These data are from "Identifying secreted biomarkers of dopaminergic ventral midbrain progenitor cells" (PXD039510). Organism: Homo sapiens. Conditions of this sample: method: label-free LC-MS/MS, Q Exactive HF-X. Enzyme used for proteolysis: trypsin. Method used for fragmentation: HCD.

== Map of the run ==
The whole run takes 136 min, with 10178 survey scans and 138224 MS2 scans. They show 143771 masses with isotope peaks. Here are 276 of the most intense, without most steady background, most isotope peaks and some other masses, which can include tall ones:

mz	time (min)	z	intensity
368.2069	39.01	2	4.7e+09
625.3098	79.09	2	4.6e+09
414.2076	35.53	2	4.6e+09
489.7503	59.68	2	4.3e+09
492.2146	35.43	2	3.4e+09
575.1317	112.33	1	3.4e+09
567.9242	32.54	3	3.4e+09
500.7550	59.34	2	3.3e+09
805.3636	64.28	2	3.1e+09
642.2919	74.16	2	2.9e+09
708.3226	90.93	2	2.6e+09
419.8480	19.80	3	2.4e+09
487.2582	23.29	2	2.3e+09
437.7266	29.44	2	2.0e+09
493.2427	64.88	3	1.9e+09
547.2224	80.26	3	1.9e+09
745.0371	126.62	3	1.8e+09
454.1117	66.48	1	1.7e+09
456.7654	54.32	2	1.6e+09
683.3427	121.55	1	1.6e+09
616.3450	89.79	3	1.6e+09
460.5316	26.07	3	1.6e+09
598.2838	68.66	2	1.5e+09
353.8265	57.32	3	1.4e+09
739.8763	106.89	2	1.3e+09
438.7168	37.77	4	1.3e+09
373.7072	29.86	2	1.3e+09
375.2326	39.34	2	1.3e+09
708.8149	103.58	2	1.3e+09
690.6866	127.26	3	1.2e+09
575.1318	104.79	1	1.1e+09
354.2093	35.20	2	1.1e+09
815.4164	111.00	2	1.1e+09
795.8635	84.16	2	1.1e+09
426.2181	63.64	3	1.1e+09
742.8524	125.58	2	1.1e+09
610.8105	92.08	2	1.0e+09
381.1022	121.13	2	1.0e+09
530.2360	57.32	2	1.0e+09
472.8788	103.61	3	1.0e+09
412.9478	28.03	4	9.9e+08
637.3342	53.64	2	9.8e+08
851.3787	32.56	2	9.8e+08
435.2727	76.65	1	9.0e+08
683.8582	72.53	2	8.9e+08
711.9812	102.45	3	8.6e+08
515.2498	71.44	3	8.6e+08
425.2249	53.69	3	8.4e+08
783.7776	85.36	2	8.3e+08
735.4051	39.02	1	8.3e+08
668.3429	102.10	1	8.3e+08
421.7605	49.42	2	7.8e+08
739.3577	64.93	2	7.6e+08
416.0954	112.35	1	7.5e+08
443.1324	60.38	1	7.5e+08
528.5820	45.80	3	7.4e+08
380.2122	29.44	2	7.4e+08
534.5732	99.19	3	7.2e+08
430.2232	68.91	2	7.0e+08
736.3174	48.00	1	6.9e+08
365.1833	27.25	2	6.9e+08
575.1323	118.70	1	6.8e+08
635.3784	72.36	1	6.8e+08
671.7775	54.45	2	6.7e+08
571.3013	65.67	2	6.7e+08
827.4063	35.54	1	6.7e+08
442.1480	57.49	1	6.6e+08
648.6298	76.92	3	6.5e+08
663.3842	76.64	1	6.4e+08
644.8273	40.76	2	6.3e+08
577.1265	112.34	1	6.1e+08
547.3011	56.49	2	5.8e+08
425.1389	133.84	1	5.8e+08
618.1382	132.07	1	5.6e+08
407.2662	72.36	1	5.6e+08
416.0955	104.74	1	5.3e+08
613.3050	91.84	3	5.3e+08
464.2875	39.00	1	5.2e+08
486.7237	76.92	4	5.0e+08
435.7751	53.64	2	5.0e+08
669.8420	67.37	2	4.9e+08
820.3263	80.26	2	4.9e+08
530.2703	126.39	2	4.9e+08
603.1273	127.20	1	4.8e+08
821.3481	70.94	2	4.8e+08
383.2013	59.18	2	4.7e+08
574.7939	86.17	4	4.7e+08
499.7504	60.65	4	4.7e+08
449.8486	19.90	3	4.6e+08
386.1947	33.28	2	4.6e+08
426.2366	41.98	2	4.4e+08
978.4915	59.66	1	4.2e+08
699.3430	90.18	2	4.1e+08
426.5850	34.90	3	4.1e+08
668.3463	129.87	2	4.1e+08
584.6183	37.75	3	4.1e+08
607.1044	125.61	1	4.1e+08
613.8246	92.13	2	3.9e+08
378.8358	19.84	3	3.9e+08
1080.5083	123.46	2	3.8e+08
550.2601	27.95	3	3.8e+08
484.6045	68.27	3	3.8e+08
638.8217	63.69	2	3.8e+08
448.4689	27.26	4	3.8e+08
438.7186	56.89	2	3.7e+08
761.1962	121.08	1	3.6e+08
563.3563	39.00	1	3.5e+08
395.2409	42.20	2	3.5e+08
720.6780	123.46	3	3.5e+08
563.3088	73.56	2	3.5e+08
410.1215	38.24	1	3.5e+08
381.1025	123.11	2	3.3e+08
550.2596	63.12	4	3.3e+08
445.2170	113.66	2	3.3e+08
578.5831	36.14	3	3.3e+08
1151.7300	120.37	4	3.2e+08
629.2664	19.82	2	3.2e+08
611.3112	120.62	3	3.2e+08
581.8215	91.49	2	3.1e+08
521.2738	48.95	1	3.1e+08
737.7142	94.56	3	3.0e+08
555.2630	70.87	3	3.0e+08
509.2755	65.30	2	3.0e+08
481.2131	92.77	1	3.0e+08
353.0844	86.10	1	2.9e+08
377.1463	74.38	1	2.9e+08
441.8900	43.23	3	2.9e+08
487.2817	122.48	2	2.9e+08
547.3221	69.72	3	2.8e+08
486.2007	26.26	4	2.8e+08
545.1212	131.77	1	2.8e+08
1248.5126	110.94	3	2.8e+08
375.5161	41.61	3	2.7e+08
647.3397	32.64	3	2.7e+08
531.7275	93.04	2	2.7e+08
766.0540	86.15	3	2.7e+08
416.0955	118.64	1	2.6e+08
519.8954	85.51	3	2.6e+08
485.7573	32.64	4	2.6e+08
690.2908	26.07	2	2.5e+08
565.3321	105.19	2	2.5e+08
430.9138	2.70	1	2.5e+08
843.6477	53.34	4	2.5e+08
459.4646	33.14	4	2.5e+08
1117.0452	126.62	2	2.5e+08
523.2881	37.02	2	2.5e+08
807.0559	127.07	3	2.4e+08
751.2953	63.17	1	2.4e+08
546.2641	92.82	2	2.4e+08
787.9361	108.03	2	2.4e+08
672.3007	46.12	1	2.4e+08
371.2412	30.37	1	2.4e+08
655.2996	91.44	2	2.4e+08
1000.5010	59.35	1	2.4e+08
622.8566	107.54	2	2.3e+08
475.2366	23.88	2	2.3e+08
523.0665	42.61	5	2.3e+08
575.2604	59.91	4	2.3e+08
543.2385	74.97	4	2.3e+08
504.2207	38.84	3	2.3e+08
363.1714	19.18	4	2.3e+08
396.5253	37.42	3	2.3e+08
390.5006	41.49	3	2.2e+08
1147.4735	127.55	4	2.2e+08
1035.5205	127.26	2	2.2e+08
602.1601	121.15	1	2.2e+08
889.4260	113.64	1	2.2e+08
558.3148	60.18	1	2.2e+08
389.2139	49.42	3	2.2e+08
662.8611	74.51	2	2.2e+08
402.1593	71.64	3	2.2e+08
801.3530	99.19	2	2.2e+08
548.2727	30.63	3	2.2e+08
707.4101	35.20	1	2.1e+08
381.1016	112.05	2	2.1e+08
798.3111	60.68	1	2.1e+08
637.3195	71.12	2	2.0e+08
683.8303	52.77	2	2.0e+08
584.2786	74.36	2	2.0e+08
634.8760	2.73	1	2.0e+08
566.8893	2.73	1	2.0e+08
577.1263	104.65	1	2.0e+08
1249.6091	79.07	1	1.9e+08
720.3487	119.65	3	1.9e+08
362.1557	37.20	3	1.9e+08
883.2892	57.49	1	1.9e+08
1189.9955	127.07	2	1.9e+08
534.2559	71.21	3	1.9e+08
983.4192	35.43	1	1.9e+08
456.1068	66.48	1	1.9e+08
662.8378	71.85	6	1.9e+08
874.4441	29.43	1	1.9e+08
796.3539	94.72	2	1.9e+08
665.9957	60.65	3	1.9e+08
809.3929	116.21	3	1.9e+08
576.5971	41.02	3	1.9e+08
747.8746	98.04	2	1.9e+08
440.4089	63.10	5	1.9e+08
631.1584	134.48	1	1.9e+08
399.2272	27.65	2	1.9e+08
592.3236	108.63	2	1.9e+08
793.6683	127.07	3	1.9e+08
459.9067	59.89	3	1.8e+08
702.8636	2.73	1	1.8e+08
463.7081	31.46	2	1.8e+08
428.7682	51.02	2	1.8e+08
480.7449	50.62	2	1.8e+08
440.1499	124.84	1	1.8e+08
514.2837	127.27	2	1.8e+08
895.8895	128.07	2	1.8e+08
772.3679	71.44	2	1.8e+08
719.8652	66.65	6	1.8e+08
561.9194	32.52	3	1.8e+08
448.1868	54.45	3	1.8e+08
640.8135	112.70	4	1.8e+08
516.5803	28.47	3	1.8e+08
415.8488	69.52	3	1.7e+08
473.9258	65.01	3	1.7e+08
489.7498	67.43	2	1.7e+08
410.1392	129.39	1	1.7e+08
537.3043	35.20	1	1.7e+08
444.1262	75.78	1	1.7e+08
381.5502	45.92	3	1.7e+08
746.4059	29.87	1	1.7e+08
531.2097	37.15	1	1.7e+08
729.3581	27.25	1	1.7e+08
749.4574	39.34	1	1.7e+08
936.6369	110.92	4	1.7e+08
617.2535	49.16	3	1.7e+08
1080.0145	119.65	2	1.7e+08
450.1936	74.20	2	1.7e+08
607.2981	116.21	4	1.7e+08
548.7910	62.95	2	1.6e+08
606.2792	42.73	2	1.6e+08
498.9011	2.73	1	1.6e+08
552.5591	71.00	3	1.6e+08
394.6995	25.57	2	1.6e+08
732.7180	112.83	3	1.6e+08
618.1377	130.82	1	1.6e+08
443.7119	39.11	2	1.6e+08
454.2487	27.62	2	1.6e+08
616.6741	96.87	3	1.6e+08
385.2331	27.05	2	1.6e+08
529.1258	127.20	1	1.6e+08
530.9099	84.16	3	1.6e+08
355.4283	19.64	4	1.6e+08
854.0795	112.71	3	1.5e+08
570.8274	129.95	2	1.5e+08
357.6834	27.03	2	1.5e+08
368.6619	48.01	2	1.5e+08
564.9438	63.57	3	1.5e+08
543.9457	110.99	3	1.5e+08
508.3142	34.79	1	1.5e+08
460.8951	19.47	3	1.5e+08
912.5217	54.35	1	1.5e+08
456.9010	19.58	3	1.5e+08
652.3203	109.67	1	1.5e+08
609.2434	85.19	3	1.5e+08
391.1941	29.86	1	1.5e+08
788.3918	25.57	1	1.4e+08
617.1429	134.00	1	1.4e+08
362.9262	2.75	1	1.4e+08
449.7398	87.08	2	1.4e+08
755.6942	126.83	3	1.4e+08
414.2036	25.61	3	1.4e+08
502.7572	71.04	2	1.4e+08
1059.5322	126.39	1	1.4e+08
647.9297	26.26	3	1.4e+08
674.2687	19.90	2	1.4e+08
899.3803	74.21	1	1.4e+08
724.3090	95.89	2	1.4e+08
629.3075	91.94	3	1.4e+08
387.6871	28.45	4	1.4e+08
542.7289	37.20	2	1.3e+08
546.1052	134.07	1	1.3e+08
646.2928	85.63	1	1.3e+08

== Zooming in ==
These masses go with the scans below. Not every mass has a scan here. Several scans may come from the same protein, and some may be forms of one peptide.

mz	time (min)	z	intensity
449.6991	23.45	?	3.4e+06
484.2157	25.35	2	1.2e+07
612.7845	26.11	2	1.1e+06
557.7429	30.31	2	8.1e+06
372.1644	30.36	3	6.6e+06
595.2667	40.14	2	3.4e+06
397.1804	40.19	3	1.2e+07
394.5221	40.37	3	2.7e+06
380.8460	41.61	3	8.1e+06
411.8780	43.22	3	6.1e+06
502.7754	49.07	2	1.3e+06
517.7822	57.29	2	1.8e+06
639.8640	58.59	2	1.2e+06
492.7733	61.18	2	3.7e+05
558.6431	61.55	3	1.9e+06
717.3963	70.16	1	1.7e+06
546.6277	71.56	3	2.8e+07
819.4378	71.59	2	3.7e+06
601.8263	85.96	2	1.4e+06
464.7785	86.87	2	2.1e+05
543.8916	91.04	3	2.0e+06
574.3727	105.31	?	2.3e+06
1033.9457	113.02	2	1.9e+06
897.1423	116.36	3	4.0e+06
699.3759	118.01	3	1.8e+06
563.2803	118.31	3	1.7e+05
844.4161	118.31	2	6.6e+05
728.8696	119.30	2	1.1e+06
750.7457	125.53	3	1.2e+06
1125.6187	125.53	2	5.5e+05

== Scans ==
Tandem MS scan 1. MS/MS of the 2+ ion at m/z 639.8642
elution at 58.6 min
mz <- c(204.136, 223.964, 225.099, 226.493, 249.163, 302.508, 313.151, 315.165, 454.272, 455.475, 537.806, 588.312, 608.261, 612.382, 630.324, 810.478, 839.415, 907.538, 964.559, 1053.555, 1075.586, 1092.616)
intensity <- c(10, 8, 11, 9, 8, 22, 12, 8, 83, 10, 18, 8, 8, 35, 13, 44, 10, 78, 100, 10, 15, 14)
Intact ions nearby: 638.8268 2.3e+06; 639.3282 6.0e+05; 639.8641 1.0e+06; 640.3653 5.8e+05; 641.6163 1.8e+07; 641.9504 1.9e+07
Proposed peptides:
1. SVQGPPTPLVQR (high, 90%)
Assigned peaks: 612.382 y5+, 810.478 y7+, 907.538 y8+, 454.272 y8++, 964.559 y9+, 1092.616 y10+, 315.165 b3+, 1075.586 y10-NH3+, 537.806 y10-H2O++

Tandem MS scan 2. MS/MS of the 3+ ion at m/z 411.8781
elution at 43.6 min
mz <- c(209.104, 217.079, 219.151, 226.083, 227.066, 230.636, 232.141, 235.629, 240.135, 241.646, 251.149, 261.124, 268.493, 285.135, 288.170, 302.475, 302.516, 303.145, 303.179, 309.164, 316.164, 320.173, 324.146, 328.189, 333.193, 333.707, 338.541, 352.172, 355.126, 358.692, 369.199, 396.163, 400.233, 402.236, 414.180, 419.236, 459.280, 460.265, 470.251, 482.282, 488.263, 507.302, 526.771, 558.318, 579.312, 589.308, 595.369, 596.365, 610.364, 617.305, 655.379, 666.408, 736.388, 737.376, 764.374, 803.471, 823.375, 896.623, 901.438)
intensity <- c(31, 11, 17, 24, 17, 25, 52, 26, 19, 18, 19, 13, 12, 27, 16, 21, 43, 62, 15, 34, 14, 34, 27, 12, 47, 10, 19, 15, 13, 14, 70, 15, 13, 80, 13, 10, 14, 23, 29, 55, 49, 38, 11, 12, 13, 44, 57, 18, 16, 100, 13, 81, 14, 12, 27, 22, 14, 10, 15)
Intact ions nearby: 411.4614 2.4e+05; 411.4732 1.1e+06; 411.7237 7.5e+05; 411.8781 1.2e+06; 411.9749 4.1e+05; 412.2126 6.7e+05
Proposed peptides:
1. YRPAEFHWK (very high, 99%)
Assigned peaks: 333.193 y2+, 470.251 y3+, 235.629 y3++, 309.164 y4++, 320.173 b2+, 488.263 b4+, 617.305 b5+, 764.374 b6+, 901.438 b7+, 316.164 y2-NH3+, 526.771 y8-H2O++, 303.145 b2-NH3+, 460.265 a4+, 589.308 a5+, 414.180 internal EFH
Apparently also in the isolation window: QDEEKPLHALLHGR, 4+, precursor 411.47. Ions: 232.141 y2+, 369.199 y3+, 482.282 y4+, 595.369 y5+, 666.408 y6+, 803.471 y7+

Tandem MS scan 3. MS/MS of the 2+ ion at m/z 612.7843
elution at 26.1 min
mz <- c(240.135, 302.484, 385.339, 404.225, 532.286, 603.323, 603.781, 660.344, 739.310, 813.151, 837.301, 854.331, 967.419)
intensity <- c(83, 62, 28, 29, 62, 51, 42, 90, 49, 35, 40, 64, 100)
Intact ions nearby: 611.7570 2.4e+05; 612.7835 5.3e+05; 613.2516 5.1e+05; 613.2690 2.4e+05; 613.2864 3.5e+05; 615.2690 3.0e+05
Proposed peptides:
1. EKLDC(+119.00)ELQK (high, 85%)
Assigned peaks: 739.310 y5+, 854.331 y6+, 967.419 y7+, 837.301 b6+, 240.135 b2-H2O+, 603.781 p-H2O++

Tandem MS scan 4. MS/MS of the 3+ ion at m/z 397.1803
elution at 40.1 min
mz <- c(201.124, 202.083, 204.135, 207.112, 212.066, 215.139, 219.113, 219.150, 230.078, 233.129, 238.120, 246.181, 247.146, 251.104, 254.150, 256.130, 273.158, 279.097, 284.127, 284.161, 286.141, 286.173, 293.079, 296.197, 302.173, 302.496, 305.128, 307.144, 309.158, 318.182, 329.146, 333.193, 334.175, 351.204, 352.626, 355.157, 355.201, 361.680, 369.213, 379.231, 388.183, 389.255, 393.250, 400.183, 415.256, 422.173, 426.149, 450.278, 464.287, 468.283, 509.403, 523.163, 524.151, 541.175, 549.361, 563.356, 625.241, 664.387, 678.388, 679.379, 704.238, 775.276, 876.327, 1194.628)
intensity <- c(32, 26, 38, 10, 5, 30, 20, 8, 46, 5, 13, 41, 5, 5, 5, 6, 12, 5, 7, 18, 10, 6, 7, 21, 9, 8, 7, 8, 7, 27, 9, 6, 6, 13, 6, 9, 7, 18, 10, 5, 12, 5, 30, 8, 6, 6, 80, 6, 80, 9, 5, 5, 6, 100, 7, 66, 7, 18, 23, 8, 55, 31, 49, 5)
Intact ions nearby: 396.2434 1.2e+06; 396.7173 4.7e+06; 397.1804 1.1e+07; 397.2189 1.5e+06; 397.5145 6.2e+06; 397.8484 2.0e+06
Proposed peptides:
1. LTVTAYDC(+119.00)GK (high, 90%)
Assigned peaks: 204.135 y2+, 426.149 y3+, 541.175 y4+, 704.238 y5+, 352.626 y5++, 775.276 y6+, 876.327 y7+, 215.139 b2+, 415.256 b4+, 523.163 y4-H2O+, 524.151 y4-NH3+, 296.197 b3-H2O+, 468.283 b5-H2O+, 284.161 internal TVT-H2O, 302.173 internal TVT

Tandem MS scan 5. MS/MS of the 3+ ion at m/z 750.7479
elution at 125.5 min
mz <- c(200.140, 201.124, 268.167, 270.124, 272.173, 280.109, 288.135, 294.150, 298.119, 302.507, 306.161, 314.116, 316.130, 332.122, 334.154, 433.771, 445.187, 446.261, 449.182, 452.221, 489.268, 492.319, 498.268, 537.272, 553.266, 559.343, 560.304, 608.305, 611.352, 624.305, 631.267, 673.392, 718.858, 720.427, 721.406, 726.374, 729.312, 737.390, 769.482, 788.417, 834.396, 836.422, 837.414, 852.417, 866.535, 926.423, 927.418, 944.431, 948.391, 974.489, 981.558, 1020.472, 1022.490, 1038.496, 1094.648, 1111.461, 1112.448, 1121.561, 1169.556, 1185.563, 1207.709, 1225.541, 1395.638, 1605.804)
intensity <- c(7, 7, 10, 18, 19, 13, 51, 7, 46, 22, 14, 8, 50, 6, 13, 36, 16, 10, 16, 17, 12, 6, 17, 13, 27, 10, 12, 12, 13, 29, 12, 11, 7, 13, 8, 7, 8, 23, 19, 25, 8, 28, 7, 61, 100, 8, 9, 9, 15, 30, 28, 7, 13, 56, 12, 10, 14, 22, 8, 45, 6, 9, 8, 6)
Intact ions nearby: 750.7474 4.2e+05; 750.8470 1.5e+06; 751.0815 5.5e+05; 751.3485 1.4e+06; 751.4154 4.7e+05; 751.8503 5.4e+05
Proposed peptides:
1. GIVTENDNTVLLDPPLIALDK (high, 90%)
Assigned peaks: 446.261 y4+, 559.343 y5+, 769.482 y7+, 866.535 y8+, 433.771 y8++, 981.558 y9+, 1094.648 y10+, 944.431 b9+, 926.423 b9-H2O+, 492.319 internal PPLIA

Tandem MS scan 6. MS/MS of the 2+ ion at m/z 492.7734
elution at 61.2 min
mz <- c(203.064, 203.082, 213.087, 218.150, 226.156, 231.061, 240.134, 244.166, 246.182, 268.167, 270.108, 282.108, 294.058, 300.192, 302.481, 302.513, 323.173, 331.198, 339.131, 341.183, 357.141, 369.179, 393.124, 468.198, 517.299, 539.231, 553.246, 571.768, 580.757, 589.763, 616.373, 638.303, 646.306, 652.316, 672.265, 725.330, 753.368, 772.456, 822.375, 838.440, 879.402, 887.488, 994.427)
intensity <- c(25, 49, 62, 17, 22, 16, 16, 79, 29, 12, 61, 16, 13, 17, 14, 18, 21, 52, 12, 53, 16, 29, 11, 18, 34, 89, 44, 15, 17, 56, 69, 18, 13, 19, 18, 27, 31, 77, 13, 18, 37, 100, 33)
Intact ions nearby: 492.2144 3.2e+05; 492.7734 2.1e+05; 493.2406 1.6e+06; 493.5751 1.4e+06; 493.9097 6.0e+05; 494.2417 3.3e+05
Proposed peptides:
1. PDGVVSVSPK (very high, 99%)
Assigned peaks: 244.166 y2+, 331.198 y3+, 517.299 y5+, 616.373 y6+, 772.456 y8+, 887.488 y9+, 213.087 b2+, 270.108 b3+, 369.179 b4+, 838.440 b9+, 226.156 y2-H2O+, 341.183 a4+

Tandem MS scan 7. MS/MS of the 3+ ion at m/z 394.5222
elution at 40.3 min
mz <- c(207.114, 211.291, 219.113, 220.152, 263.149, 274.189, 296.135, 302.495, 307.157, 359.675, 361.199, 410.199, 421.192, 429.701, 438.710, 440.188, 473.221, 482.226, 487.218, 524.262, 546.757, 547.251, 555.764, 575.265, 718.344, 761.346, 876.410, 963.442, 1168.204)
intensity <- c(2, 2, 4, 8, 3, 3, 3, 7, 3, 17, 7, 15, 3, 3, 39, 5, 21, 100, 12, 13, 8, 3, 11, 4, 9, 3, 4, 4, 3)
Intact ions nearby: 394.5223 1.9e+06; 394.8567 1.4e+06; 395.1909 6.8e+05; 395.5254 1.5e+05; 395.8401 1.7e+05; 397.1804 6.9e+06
Proposed peptides:
1. AFSM(+15.99)DEPVAAK (moderate, 75%)
Assigned peaks: 876.410 y8+, 438.710 y8++, 963.442 y9+, 482.226 y9++, 555.764 y10++, 219.113 b2+, 429.701 y8-H2O++, 473.221 y9-H2O++, 546.757 y10-H2O++, 547.251 y10-NH3++

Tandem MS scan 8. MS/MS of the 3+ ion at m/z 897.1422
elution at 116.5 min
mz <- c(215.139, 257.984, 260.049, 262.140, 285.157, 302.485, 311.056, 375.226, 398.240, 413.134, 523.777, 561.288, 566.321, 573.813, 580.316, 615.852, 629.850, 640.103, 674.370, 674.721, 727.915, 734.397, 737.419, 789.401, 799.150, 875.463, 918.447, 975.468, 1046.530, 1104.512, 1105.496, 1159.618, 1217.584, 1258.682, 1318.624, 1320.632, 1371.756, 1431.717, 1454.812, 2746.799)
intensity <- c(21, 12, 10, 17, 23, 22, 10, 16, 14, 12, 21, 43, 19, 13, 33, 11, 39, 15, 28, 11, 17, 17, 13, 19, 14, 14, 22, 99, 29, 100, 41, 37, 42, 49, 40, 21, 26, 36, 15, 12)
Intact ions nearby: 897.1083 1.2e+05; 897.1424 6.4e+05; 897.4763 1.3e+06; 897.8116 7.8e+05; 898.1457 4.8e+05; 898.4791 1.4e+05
Proposed peptides:
1. GVQIQAHPSQLVLTLEGEDLGELDK (very high, 99%)
Assigned peaks: 262.140 y2+, 375.226 y3+, 561.288 y5+, 674.370 y6+, 789.401 y7+, 918.447 y8+, 975.468 y9+, 1104.512 y10+, 1217.584 y11+, 1318.624 y12+, 1431.717 y13+, 285.157 b3+, 398.240 b4+, 734.397 b7+, 1046.530 b10+, 523.777 b10++, 1159.618 b11+, 580.316 b11++, 1258.682 b12+, 629.850 b12++, 1371.756 b13+, 1454.812 b14-H2O+, 727.915 b14-H2O++, 215.139 internal LT

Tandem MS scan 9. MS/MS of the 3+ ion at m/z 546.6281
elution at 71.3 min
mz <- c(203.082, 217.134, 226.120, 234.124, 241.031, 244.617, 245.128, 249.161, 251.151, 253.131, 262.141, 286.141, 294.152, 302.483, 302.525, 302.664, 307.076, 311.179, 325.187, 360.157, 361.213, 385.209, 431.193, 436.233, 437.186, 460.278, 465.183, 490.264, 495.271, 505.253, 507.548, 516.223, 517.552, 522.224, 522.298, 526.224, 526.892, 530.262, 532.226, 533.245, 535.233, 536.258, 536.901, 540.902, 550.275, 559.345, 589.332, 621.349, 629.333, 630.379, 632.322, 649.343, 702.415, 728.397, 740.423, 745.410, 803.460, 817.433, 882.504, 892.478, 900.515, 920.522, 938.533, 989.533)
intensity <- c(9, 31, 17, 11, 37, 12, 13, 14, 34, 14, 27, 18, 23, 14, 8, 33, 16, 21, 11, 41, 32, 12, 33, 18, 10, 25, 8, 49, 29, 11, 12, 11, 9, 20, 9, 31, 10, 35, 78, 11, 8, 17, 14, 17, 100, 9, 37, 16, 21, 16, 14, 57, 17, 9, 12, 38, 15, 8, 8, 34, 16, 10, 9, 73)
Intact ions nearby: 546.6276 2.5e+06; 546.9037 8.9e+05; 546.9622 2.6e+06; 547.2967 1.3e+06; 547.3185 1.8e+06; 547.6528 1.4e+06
Proposed peptides:
1. IHGQNVPFDAVVVDK (very high, 99%)
Assigned peaks: 262.141 y2+, 361.213 y3+, 460.278 y4+, 559.345 y5+, 630.379 y6+, 745.410 y7+, 892.478 y8+, 989.533 y9+, 495.271 y9++, 251.151 b2+, 436.233 b4+, 550.275 b5+, 649.343 b6+, 533.245 b5-NH3+, 632.322 b6-NH3+, 621.349 a6+, 286.141 internal DAV, 360.157 internal PFD, 385.209 internal DAVV, 431.193 internal PFDA, 530.262 internal PFDAV, 629.333 internal PFDAVV
Apparently also in the isolation window: KVPQVSTPTLVEVSR, 3+, precursor 547.32. Ions: 490.264 y4+, 589.332 y5+, 702.415 y6+, 803.460 y7+, 900.515 y8+, 938.533 b9+

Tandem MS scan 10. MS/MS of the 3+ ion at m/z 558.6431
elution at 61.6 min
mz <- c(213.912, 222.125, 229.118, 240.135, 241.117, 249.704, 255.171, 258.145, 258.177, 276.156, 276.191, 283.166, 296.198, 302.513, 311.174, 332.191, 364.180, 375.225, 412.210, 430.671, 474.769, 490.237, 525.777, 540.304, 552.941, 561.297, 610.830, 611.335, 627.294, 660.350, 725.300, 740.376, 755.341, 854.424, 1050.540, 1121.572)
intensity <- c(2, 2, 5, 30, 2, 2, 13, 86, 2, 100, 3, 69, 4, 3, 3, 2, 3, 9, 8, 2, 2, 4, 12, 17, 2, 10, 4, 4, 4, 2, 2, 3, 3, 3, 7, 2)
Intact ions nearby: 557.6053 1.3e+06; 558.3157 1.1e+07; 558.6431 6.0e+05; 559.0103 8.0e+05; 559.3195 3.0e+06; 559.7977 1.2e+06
Proposed peptides:
1. ASVPVVAPVNIHGGGGSR (very high, 99%)
Assigned peaks: 490.237 y6+, 627.294 y7+, 740.376 y8+, 854.424 y9+, 1050.540 y11+, 525.777 y11++, 1121.572 y12+, 561.297 y12++, 610.830 y13++, 660.350 y14++, 258.145 b3+, 240.135 b3-H2O+, 296.198 internal VPV, 311.174 internal PVN, 611.335 y13++ 13C

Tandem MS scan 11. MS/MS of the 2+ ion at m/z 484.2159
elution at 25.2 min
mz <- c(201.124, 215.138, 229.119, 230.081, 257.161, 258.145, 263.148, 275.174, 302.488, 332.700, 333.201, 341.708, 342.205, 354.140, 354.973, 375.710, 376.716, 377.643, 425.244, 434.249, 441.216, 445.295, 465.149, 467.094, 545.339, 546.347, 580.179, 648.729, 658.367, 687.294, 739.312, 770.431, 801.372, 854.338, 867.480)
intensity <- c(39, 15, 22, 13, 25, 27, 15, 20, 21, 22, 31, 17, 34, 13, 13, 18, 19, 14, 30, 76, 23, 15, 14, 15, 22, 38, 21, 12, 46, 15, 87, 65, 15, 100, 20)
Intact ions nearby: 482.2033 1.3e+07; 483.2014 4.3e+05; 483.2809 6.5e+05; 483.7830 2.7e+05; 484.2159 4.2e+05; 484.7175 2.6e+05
Proposed peptides:
1. LDC(+119.00)ELQK (high, 90%)
Assigned peaks: 275.174 y2+, 739.312 y5+, 854.338 y6+, 229.119 b2+, 580.179 b4+, 257.161 y2-H2O+, 258.145 y2-NH3+, 201.124 a2+, 465.149 internal C(+119.00)EL, 467.094 internal DC(+119.00)E

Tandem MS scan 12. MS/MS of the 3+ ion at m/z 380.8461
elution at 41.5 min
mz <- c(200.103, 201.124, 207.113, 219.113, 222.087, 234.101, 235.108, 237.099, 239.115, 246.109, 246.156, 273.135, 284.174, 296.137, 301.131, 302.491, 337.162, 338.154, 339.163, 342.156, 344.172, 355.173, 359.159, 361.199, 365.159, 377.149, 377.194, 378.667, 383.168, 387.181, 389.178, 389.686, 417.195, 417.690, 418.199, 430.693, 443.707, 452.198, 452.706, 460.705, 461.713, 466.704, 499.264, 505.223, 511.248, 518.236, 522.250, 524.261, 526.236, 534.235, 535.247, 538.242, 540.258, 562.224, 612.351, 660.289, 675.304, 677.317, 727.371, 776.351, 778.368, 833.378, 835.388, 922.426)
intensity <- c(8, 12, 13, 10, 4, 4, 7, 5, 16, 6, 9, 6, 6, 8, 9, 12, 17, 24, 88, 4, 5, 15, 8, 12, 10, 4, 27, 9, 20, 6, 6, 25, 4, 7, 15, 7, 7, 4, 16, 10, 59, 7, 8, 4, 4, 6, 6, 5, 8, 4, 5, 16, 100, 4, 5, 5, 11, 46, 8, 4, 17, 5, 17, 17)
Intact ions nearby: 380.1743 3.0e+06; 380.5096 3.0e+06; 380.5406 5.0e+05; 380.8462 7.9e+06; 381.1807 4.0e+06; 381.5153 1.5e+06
Proposed peptides: no confident match

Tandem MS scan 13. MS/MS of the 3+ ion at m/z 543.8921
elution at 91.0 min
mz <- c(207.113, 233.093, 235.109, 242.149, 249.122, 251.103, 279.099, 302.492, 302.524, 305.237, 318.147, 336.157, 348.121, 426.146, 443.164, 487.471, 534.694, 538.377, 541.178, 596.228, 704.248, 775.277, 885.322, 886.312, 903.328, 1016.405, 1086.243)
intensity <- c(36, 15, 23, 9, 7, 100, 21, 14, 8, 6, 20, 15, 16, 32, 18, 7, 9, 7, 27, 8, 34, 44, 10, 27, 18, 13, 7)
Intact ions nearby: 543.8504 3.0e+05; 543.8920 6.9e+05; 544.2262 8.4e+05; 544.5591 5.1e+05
Proposed peptides:
1. DYSFTIQAYDC(+119.00)GK (high, 90%)
Assigned peaks: 426.146 y3+, 541.178 y4+, 704.248 y5+, 775.277 y6+, 903.328 y7+, 1016.405 y8+, 279.099 b2+, 885.322 y7-H2O+, 886.312 y7-NH3+, 443.164 y7-H2O++, 348.121 b3-H2O+, 596.228 b5-H2O+, 251.103 a2+, 207.113 internal SF-CO, 235.109 internal SF, 242.149 internal IQ, 249.122 internal FT, 318.147 internal SFT-H2O, 336.157 internal SFT

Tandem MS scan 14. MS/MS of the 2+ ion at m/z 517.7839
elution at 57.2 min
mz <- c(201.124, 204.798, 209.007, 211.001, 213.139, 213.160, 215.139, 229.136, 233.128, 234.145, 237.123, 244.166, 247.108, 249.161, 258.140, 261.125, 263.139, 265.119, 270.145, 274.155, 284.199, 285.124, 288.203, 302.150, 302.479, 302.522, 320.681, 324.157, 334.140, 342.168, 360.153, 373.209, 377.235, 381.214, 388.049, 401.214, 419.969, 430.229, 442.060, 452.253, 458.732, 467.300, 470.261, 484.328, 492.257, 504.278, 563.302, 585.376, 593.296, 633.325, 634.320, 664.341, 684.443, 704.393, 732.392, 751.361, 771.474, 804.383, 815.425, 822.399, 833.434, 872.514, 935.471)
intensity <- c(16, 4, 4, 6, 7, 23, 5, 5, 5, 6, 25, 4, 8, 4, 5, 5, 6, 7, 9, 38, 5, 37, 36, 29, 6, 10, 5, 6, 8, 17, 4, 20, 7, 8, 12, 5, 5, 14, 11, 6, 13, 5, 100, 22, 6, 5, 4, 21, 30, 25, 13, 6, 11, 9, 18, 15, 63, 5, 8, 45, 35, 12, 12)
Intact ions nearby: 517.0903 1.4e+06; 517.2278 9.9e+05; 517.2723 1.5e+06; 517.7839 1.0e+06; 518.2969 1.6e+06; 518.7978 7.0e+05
Proposed peptides:
1. VLASAPDFSK (high, 90%)
Assigned peaks: 234.145 y2+, 381.214 y3+, 593.296 y5+, 664.341 y6+, 751.361 y7+, 822.399 y8+, 213.160 b2+, 284.199 b3+, 324.157 y6-NH3++, 804.383 y8-H2O+

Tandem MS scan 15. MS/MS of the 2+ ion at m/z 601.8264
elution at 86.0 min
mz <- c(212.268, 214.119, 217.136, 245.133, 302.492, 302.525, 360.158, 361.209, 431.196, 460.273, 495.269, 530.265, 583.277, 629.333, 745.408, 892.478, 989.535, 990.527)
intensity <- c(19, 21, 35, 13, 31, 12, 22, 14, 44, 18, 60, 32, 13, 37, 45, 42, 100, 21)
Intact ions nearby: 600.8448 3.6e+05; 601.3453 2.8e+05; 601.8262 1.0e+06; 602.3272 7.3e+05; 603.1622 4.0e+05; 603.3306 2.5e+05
Relative to scan 9, the neutral mass is about 435.22 Da lighter. Shared peaks include scan 9's y3+, y4+, y7+, y8+, y9+ and y9++. Shifted by that mass: that scan's b6+ to 214.119 (b2+ here).
Proposed peptides:
1. NVPFDAVVVDK (very high, 99%)
Assigned peaks: 361.209 y3+, 460.273 y4+, 745.408 y7+, 892.478 y8+, 989.535 y9+, 495.269 y9++, 214.119 b2+, 360.158 internal PFD, 431.196 internal PFDA, 530.265 internal PFDAV, 629.333 internal PFDAVV

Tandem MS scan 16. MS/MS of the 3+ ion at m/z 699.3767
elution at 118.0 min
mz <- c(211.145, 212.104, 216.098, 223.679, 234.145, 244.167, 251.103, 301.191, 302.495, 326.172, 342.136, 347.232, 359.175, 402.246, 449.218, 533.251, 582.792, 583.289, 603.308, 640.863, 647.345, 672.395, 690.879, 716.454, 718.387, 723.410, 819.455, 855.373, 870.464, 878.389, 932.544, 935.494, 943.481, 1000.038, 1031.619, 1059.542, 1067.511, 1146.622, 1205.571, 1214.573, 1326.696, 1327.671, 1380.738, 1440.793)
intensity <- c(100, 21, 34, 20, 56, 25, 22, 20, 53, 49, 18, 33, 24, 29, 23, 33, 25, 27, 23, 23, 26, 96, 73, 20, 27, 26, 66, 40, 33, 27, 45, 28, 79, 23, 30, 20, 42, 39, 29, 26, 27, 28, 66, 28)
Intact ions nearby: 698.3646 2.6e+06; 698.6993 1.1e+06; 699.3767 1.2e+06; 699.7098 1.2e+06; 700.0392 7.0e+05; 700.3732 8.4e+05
Proposed peptides:
1. PIFTQEPHDVIFPLDLSK (very high, 99%)
Assigned peaks: 234.145 y2+, 347.232 y3+, 672.395 y6+, 819.455 y7+, 932.544 y8+, 1031.619 y9+, 1146.622 y10+, 1380.738 y12+, 690.879 y12++, 943.481 y16++, 1000.038 y17++, 211.145 b2+, 533.251 b9++, 582.792 b10++, 326.172 internal PLD, 583.289 b10++ 13C

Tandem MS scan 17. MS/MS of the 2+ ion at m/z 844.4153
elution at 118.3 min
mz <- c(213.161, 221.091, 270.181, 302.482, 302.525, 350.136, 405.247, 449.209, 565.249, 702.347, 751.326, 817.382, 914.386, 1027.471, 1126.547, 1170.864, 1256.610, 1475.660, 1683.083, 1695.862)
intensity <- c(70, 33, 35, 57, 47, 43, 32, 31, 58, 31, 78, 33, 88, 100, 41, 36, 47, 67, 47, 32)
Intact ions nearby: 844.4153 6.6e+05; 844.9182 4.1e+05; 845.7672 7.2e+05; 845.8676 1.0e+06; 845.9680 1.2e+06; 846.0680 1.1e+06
Proposed peptides:
1. VLGYEVLYWTDDSK (very high, 99%)
Assigned peaks: 565.249 y5+, 751.326 y6+, 914.386 y7+, 1027.471 y8+, 1126.547 y9+, 1475.660 y12+, 213.161 b2+, 270.181 b3+, 221.091 internal GY, 350.136 internal GYE

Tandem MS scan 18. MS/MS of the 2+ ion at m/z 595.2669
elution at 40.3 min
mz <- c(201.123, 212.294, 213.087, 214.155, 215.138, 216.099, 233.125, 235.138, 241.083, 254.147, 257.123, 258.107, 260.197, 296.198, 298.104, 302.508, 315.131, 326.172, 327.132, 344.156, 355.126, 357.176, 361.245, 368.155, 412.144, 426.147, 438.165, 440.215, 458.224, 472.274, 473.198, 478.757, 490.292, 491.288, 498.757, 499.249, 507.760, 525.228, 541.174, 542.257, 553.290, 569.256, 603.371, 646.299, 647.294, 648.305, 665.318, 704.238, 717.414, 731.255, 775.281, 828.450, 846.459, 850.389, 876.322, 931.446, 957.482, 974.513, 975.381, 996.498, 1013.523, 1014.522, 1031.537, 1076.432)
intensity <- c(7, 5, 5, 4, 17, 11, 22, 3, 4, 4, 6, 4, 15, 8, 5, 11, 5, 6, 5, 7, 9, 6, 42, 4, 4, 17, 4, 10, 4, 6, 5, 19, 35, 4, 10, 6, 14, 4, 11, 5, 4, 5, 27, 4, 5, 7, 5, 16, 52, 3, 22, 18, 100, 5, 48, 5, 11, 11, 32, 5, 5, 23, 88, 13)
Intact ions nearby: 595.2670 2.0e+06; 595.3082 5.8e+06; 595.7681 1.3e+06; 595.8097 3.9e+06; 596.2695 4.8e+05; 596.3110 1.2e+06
Same neutral mass as scan 4, in a different charge state and at about the same time. Shared peaks include scan 4's b2+, y3+, y4+, y5+, y6+ and y7+.
Proposed peptides:
1. LTVTAYDC(+119.00)GK (high, 90%)
Assigned peaks: 426.147 y3+, 541.174 y4+, 704.238 y5+, 775.281 y6+, 876.322 y7+, 975.381 y8+, 1076.432 y9+, 215.138 b2+, 296.198 b3-H2O+

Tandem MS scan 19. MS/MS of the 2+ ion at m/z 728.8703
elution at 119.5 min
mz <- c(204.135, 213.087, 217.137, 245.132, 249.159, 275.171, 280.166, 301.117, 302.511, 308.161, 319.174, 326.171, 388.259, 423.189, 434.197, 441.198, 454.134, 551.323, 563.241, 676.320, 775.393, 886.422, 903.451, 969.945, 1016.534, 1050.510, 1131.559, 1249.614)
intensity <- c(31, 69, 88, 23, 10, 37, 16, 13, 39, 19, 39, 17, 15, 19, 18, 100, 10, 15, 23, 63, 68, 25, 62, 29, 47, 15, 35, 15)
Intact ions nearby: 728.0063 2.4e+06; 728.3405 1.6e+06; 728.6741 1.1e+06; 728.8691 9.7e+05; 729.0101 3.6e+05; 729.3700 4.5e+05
Proposed peptides:
1. (+26.02)-EGLDLQVLEDSGR (high, 85%)
Assigned peaks: 319.174 y3+, 434.197 y4+, 563.241 y5+, 676.320 y6+, 775.393 y7+, 903.451 y8+, 1016.534 y9+, 1131.559 y10+, 213.087 b2+, 326.171 b3+, 441.198 b4+, 886.422 y8-NH3+, 308.161 b3-H2O+, 423.189 b4-H2O+

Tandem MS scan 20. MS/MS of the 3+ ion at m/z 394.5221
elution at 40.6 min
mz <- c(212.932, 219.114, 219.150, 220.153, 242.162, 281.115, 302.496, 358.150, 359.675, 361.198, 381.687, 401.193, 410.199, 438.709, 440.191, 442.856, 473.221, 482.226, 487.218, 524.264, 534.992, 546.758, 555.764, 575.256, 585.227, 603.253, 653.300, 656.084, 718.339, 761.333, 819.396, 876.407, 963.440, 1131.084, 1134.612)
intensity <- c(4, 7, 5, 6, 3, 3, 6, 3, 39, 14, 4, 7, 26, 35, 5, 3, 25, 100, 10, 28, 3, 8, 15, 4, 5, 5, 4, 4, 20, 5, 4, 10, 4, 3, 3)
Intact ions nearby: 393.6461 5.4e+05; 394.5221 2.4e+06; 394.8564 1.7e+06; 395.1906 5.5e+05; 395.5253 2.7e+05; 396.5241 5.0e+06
Proposed peptides:
1. AFSM(+15.99)DEPVAAK (moderate, 65%)
Assigned peaks: 876.407 y8+, 438.709 y8++, 963.440 y9+, 482.226 y9++, 555.764 y10++, 219.114 b2+, 473.221 y9-H2O++, 546.758 y10-H2O++

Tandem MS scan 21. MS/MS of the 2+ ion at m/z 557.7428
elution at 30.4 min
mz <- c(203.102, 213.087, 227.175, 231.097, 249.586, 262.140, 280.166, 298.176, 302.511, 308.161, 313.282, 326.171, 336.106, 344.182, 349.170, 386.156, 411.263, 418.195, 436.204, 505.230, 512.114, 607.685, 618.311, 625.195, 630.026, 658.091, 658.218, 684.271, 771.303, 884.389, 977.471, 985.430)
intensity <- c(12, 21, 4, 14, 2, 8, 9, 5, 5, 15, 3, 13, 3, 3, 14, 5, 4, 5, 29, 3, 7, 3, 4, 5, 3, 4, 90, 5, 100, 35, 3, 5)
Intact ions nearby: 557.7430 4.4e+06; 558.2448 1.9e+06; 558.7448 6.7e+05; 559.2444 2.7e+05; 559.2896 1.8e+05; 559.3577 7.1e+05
Proposed peptides:
1. ETILC(+119.00)SSDK (high, 90%)
Assigned peaks: 262.140 y2+, 349.170 y3+, 436.204 y4+, 658.218 y5+, 771.303 y6+, 386.156 y6++, 884.389 y7+, 985.430 y8+, 231.097 b2+, 344.182 b3+, 418.195 y4-H2O+, 213.087 b2-H2O+, 326.171 b3-H2O+, 203.102 a2+, 227.175 internal IL, 336.106 internal LC(+119.00), 512.114 internal C(+119.00)SSD

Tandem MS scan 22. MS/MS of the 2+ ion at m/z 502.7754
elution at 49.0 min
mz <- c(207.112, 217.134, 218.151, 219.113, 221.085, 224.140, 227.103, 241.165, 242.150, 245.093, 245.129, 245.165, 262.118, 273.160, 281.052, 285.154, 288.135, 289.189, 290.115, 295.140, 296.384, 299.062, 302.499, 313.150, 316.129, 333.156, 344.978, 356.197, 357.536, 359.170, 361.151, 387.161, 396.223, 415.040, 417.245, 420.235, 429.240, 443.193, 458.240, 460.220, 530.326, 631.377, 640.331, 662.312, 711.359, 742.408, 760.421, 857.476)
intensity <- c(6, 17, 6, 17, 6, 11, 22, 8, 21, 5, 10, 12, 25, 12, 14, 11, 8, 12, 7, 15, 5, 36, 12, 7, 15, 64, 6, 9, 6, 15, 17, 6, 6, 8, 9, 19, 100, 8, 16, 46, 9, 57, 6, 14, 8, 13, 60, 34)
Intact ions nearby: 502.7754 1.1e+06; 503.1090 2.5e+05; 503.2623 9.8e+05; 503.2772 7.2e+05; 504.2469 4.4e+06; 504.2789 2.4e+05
Proposed peptides:
1. FPETIQAAK (very high, 99%)
Assigned peaks: 218.151 y2+, 289.189 y3+, 417.245 y4+, 530.326 y5+, 631.377 y6+, 760.421 y7+, 857.476 y8+, 429.240 y8++, 245.129 b2+, 742.408 y7-H2O+, 420.235 y8-H2O++, 217.134 a2+, 227.103 internal PE, 242.150 internal IQ, 640.331 internal PETIQA

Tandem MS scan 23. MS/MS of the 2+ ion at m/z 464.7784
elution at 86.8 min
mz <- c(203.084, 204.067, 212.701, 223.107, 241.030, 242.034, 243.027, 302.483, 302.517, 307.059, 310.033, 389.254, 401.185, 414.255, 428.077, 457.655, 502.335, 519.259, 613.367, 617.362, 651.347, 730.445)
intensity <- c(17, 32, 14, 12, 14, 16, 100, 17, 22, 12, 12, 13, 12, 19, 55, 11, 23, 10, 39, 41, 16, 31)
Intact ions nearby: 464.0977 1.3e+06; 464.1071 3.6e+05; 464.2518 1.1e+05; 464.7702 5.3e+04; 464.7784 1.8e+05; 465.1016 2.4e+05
Proposed peptides:
1. TPLDILTR (very high, 99%)
Assigned peaks: 389.254 y3+, 502.335 y4+, 617.362 y5+, 730.445 y6+, 414.255 y7++

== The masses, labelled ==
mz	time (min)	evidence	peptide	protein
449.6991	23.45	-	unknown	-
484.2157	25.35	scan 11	LDC(+119.00)ELQK	CLSTN1 (or a close relative)
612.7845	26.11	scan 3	EKLDC(+119.00)ELQK	CLSTN1
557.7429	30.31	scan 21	ETILC(+119.00)SSDK	CLSTN1
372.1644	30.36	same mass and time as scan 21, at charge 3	ETILC(+119.00)SSDK	CLSTN1
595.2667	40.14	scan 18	LTVTAYDC(+119.00)GK	CLSTN1
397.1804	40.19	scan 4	LTVTAYDC(+119.00)GK	CLSTN1
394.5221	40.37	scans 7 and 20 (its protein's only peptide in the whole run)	AFSM(+15.99)DEPVAAK (uncertain)	GPRC5C, if the peptide is right (rests on one peptide)
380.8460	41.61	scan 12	unknown	-
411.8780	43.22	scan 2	YRPAEFHWK	CLSTN1
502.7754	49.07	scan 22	FPETIQAAK	CNTN6
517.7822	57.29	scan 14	VLASAPDFSK	CNTN6
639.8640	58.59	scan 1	SVQGPPTPLVQR	CNTN6
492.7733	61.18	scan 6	PDGVVSVSPK	CLSTN1
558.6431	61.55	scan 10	ASVPVVAPVNIHGGGGSR	CNTN6
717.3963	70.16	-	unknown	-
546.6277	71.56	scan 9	IHGQNVPFDAVVVDK	CLSTN1
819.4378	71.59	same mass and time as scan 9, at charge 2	IHGQNVPFDAVVVDK	CLSTN1
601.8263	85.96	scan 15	NVPFDAVVVDK	CLSTN1
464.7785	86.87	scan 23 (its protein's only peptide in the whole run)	TPLDILTR	DMRTA2 (rests on one peptide)
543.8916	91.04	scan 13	DYSFTIQAYDC(+119.00)GK	CLSTN1
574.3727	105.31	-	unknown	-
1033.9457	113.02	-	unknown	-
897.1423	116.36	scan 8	GVQIQAHPSQLVLTLEGEDLGELDK	CLSTN1
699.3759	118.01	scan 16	PIFTQEPHDVIFPLDLSK	CNTN6
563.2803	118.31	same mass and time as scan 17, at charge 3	VLGYEVLYWTDDSK	CNTN6
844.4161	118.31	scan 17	VLGYEVLYWTDDSK	CNTN6
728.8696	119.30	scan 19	(+26.02)-EGLDLQVLEDSGR	CLSTN1
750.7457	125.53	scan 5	GIVTENDNTVLLDPPLIALDK	CLSTN1
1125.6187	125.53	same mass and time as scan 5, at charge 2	GIVTENDNTVLLDPPLIALDK	CLSTN1

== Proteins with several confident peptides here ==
- Scans 1, 10, 14, 16, 17 and 22: 6 peptides of Contactin-6 (CNTN6, Q9UQ52). These scans cover residues 26-43, 206-217, 233-241, 403-412, 697-714 and 835-848 of its 1028 residues.
- Scans 2, 3, 4, 5, 6, 8, 9, 11, 13, 15, 18, 19 and 21: 12 peptides of Calsyntenin-1 (CLSTN1, O94985). These scans cover residues 44-64, 89-103, 114-135, 235-244, 374-383, 402-410, 441-449 and 563-600 of its 981 residues. 1 of the peptides could also come from a close relative.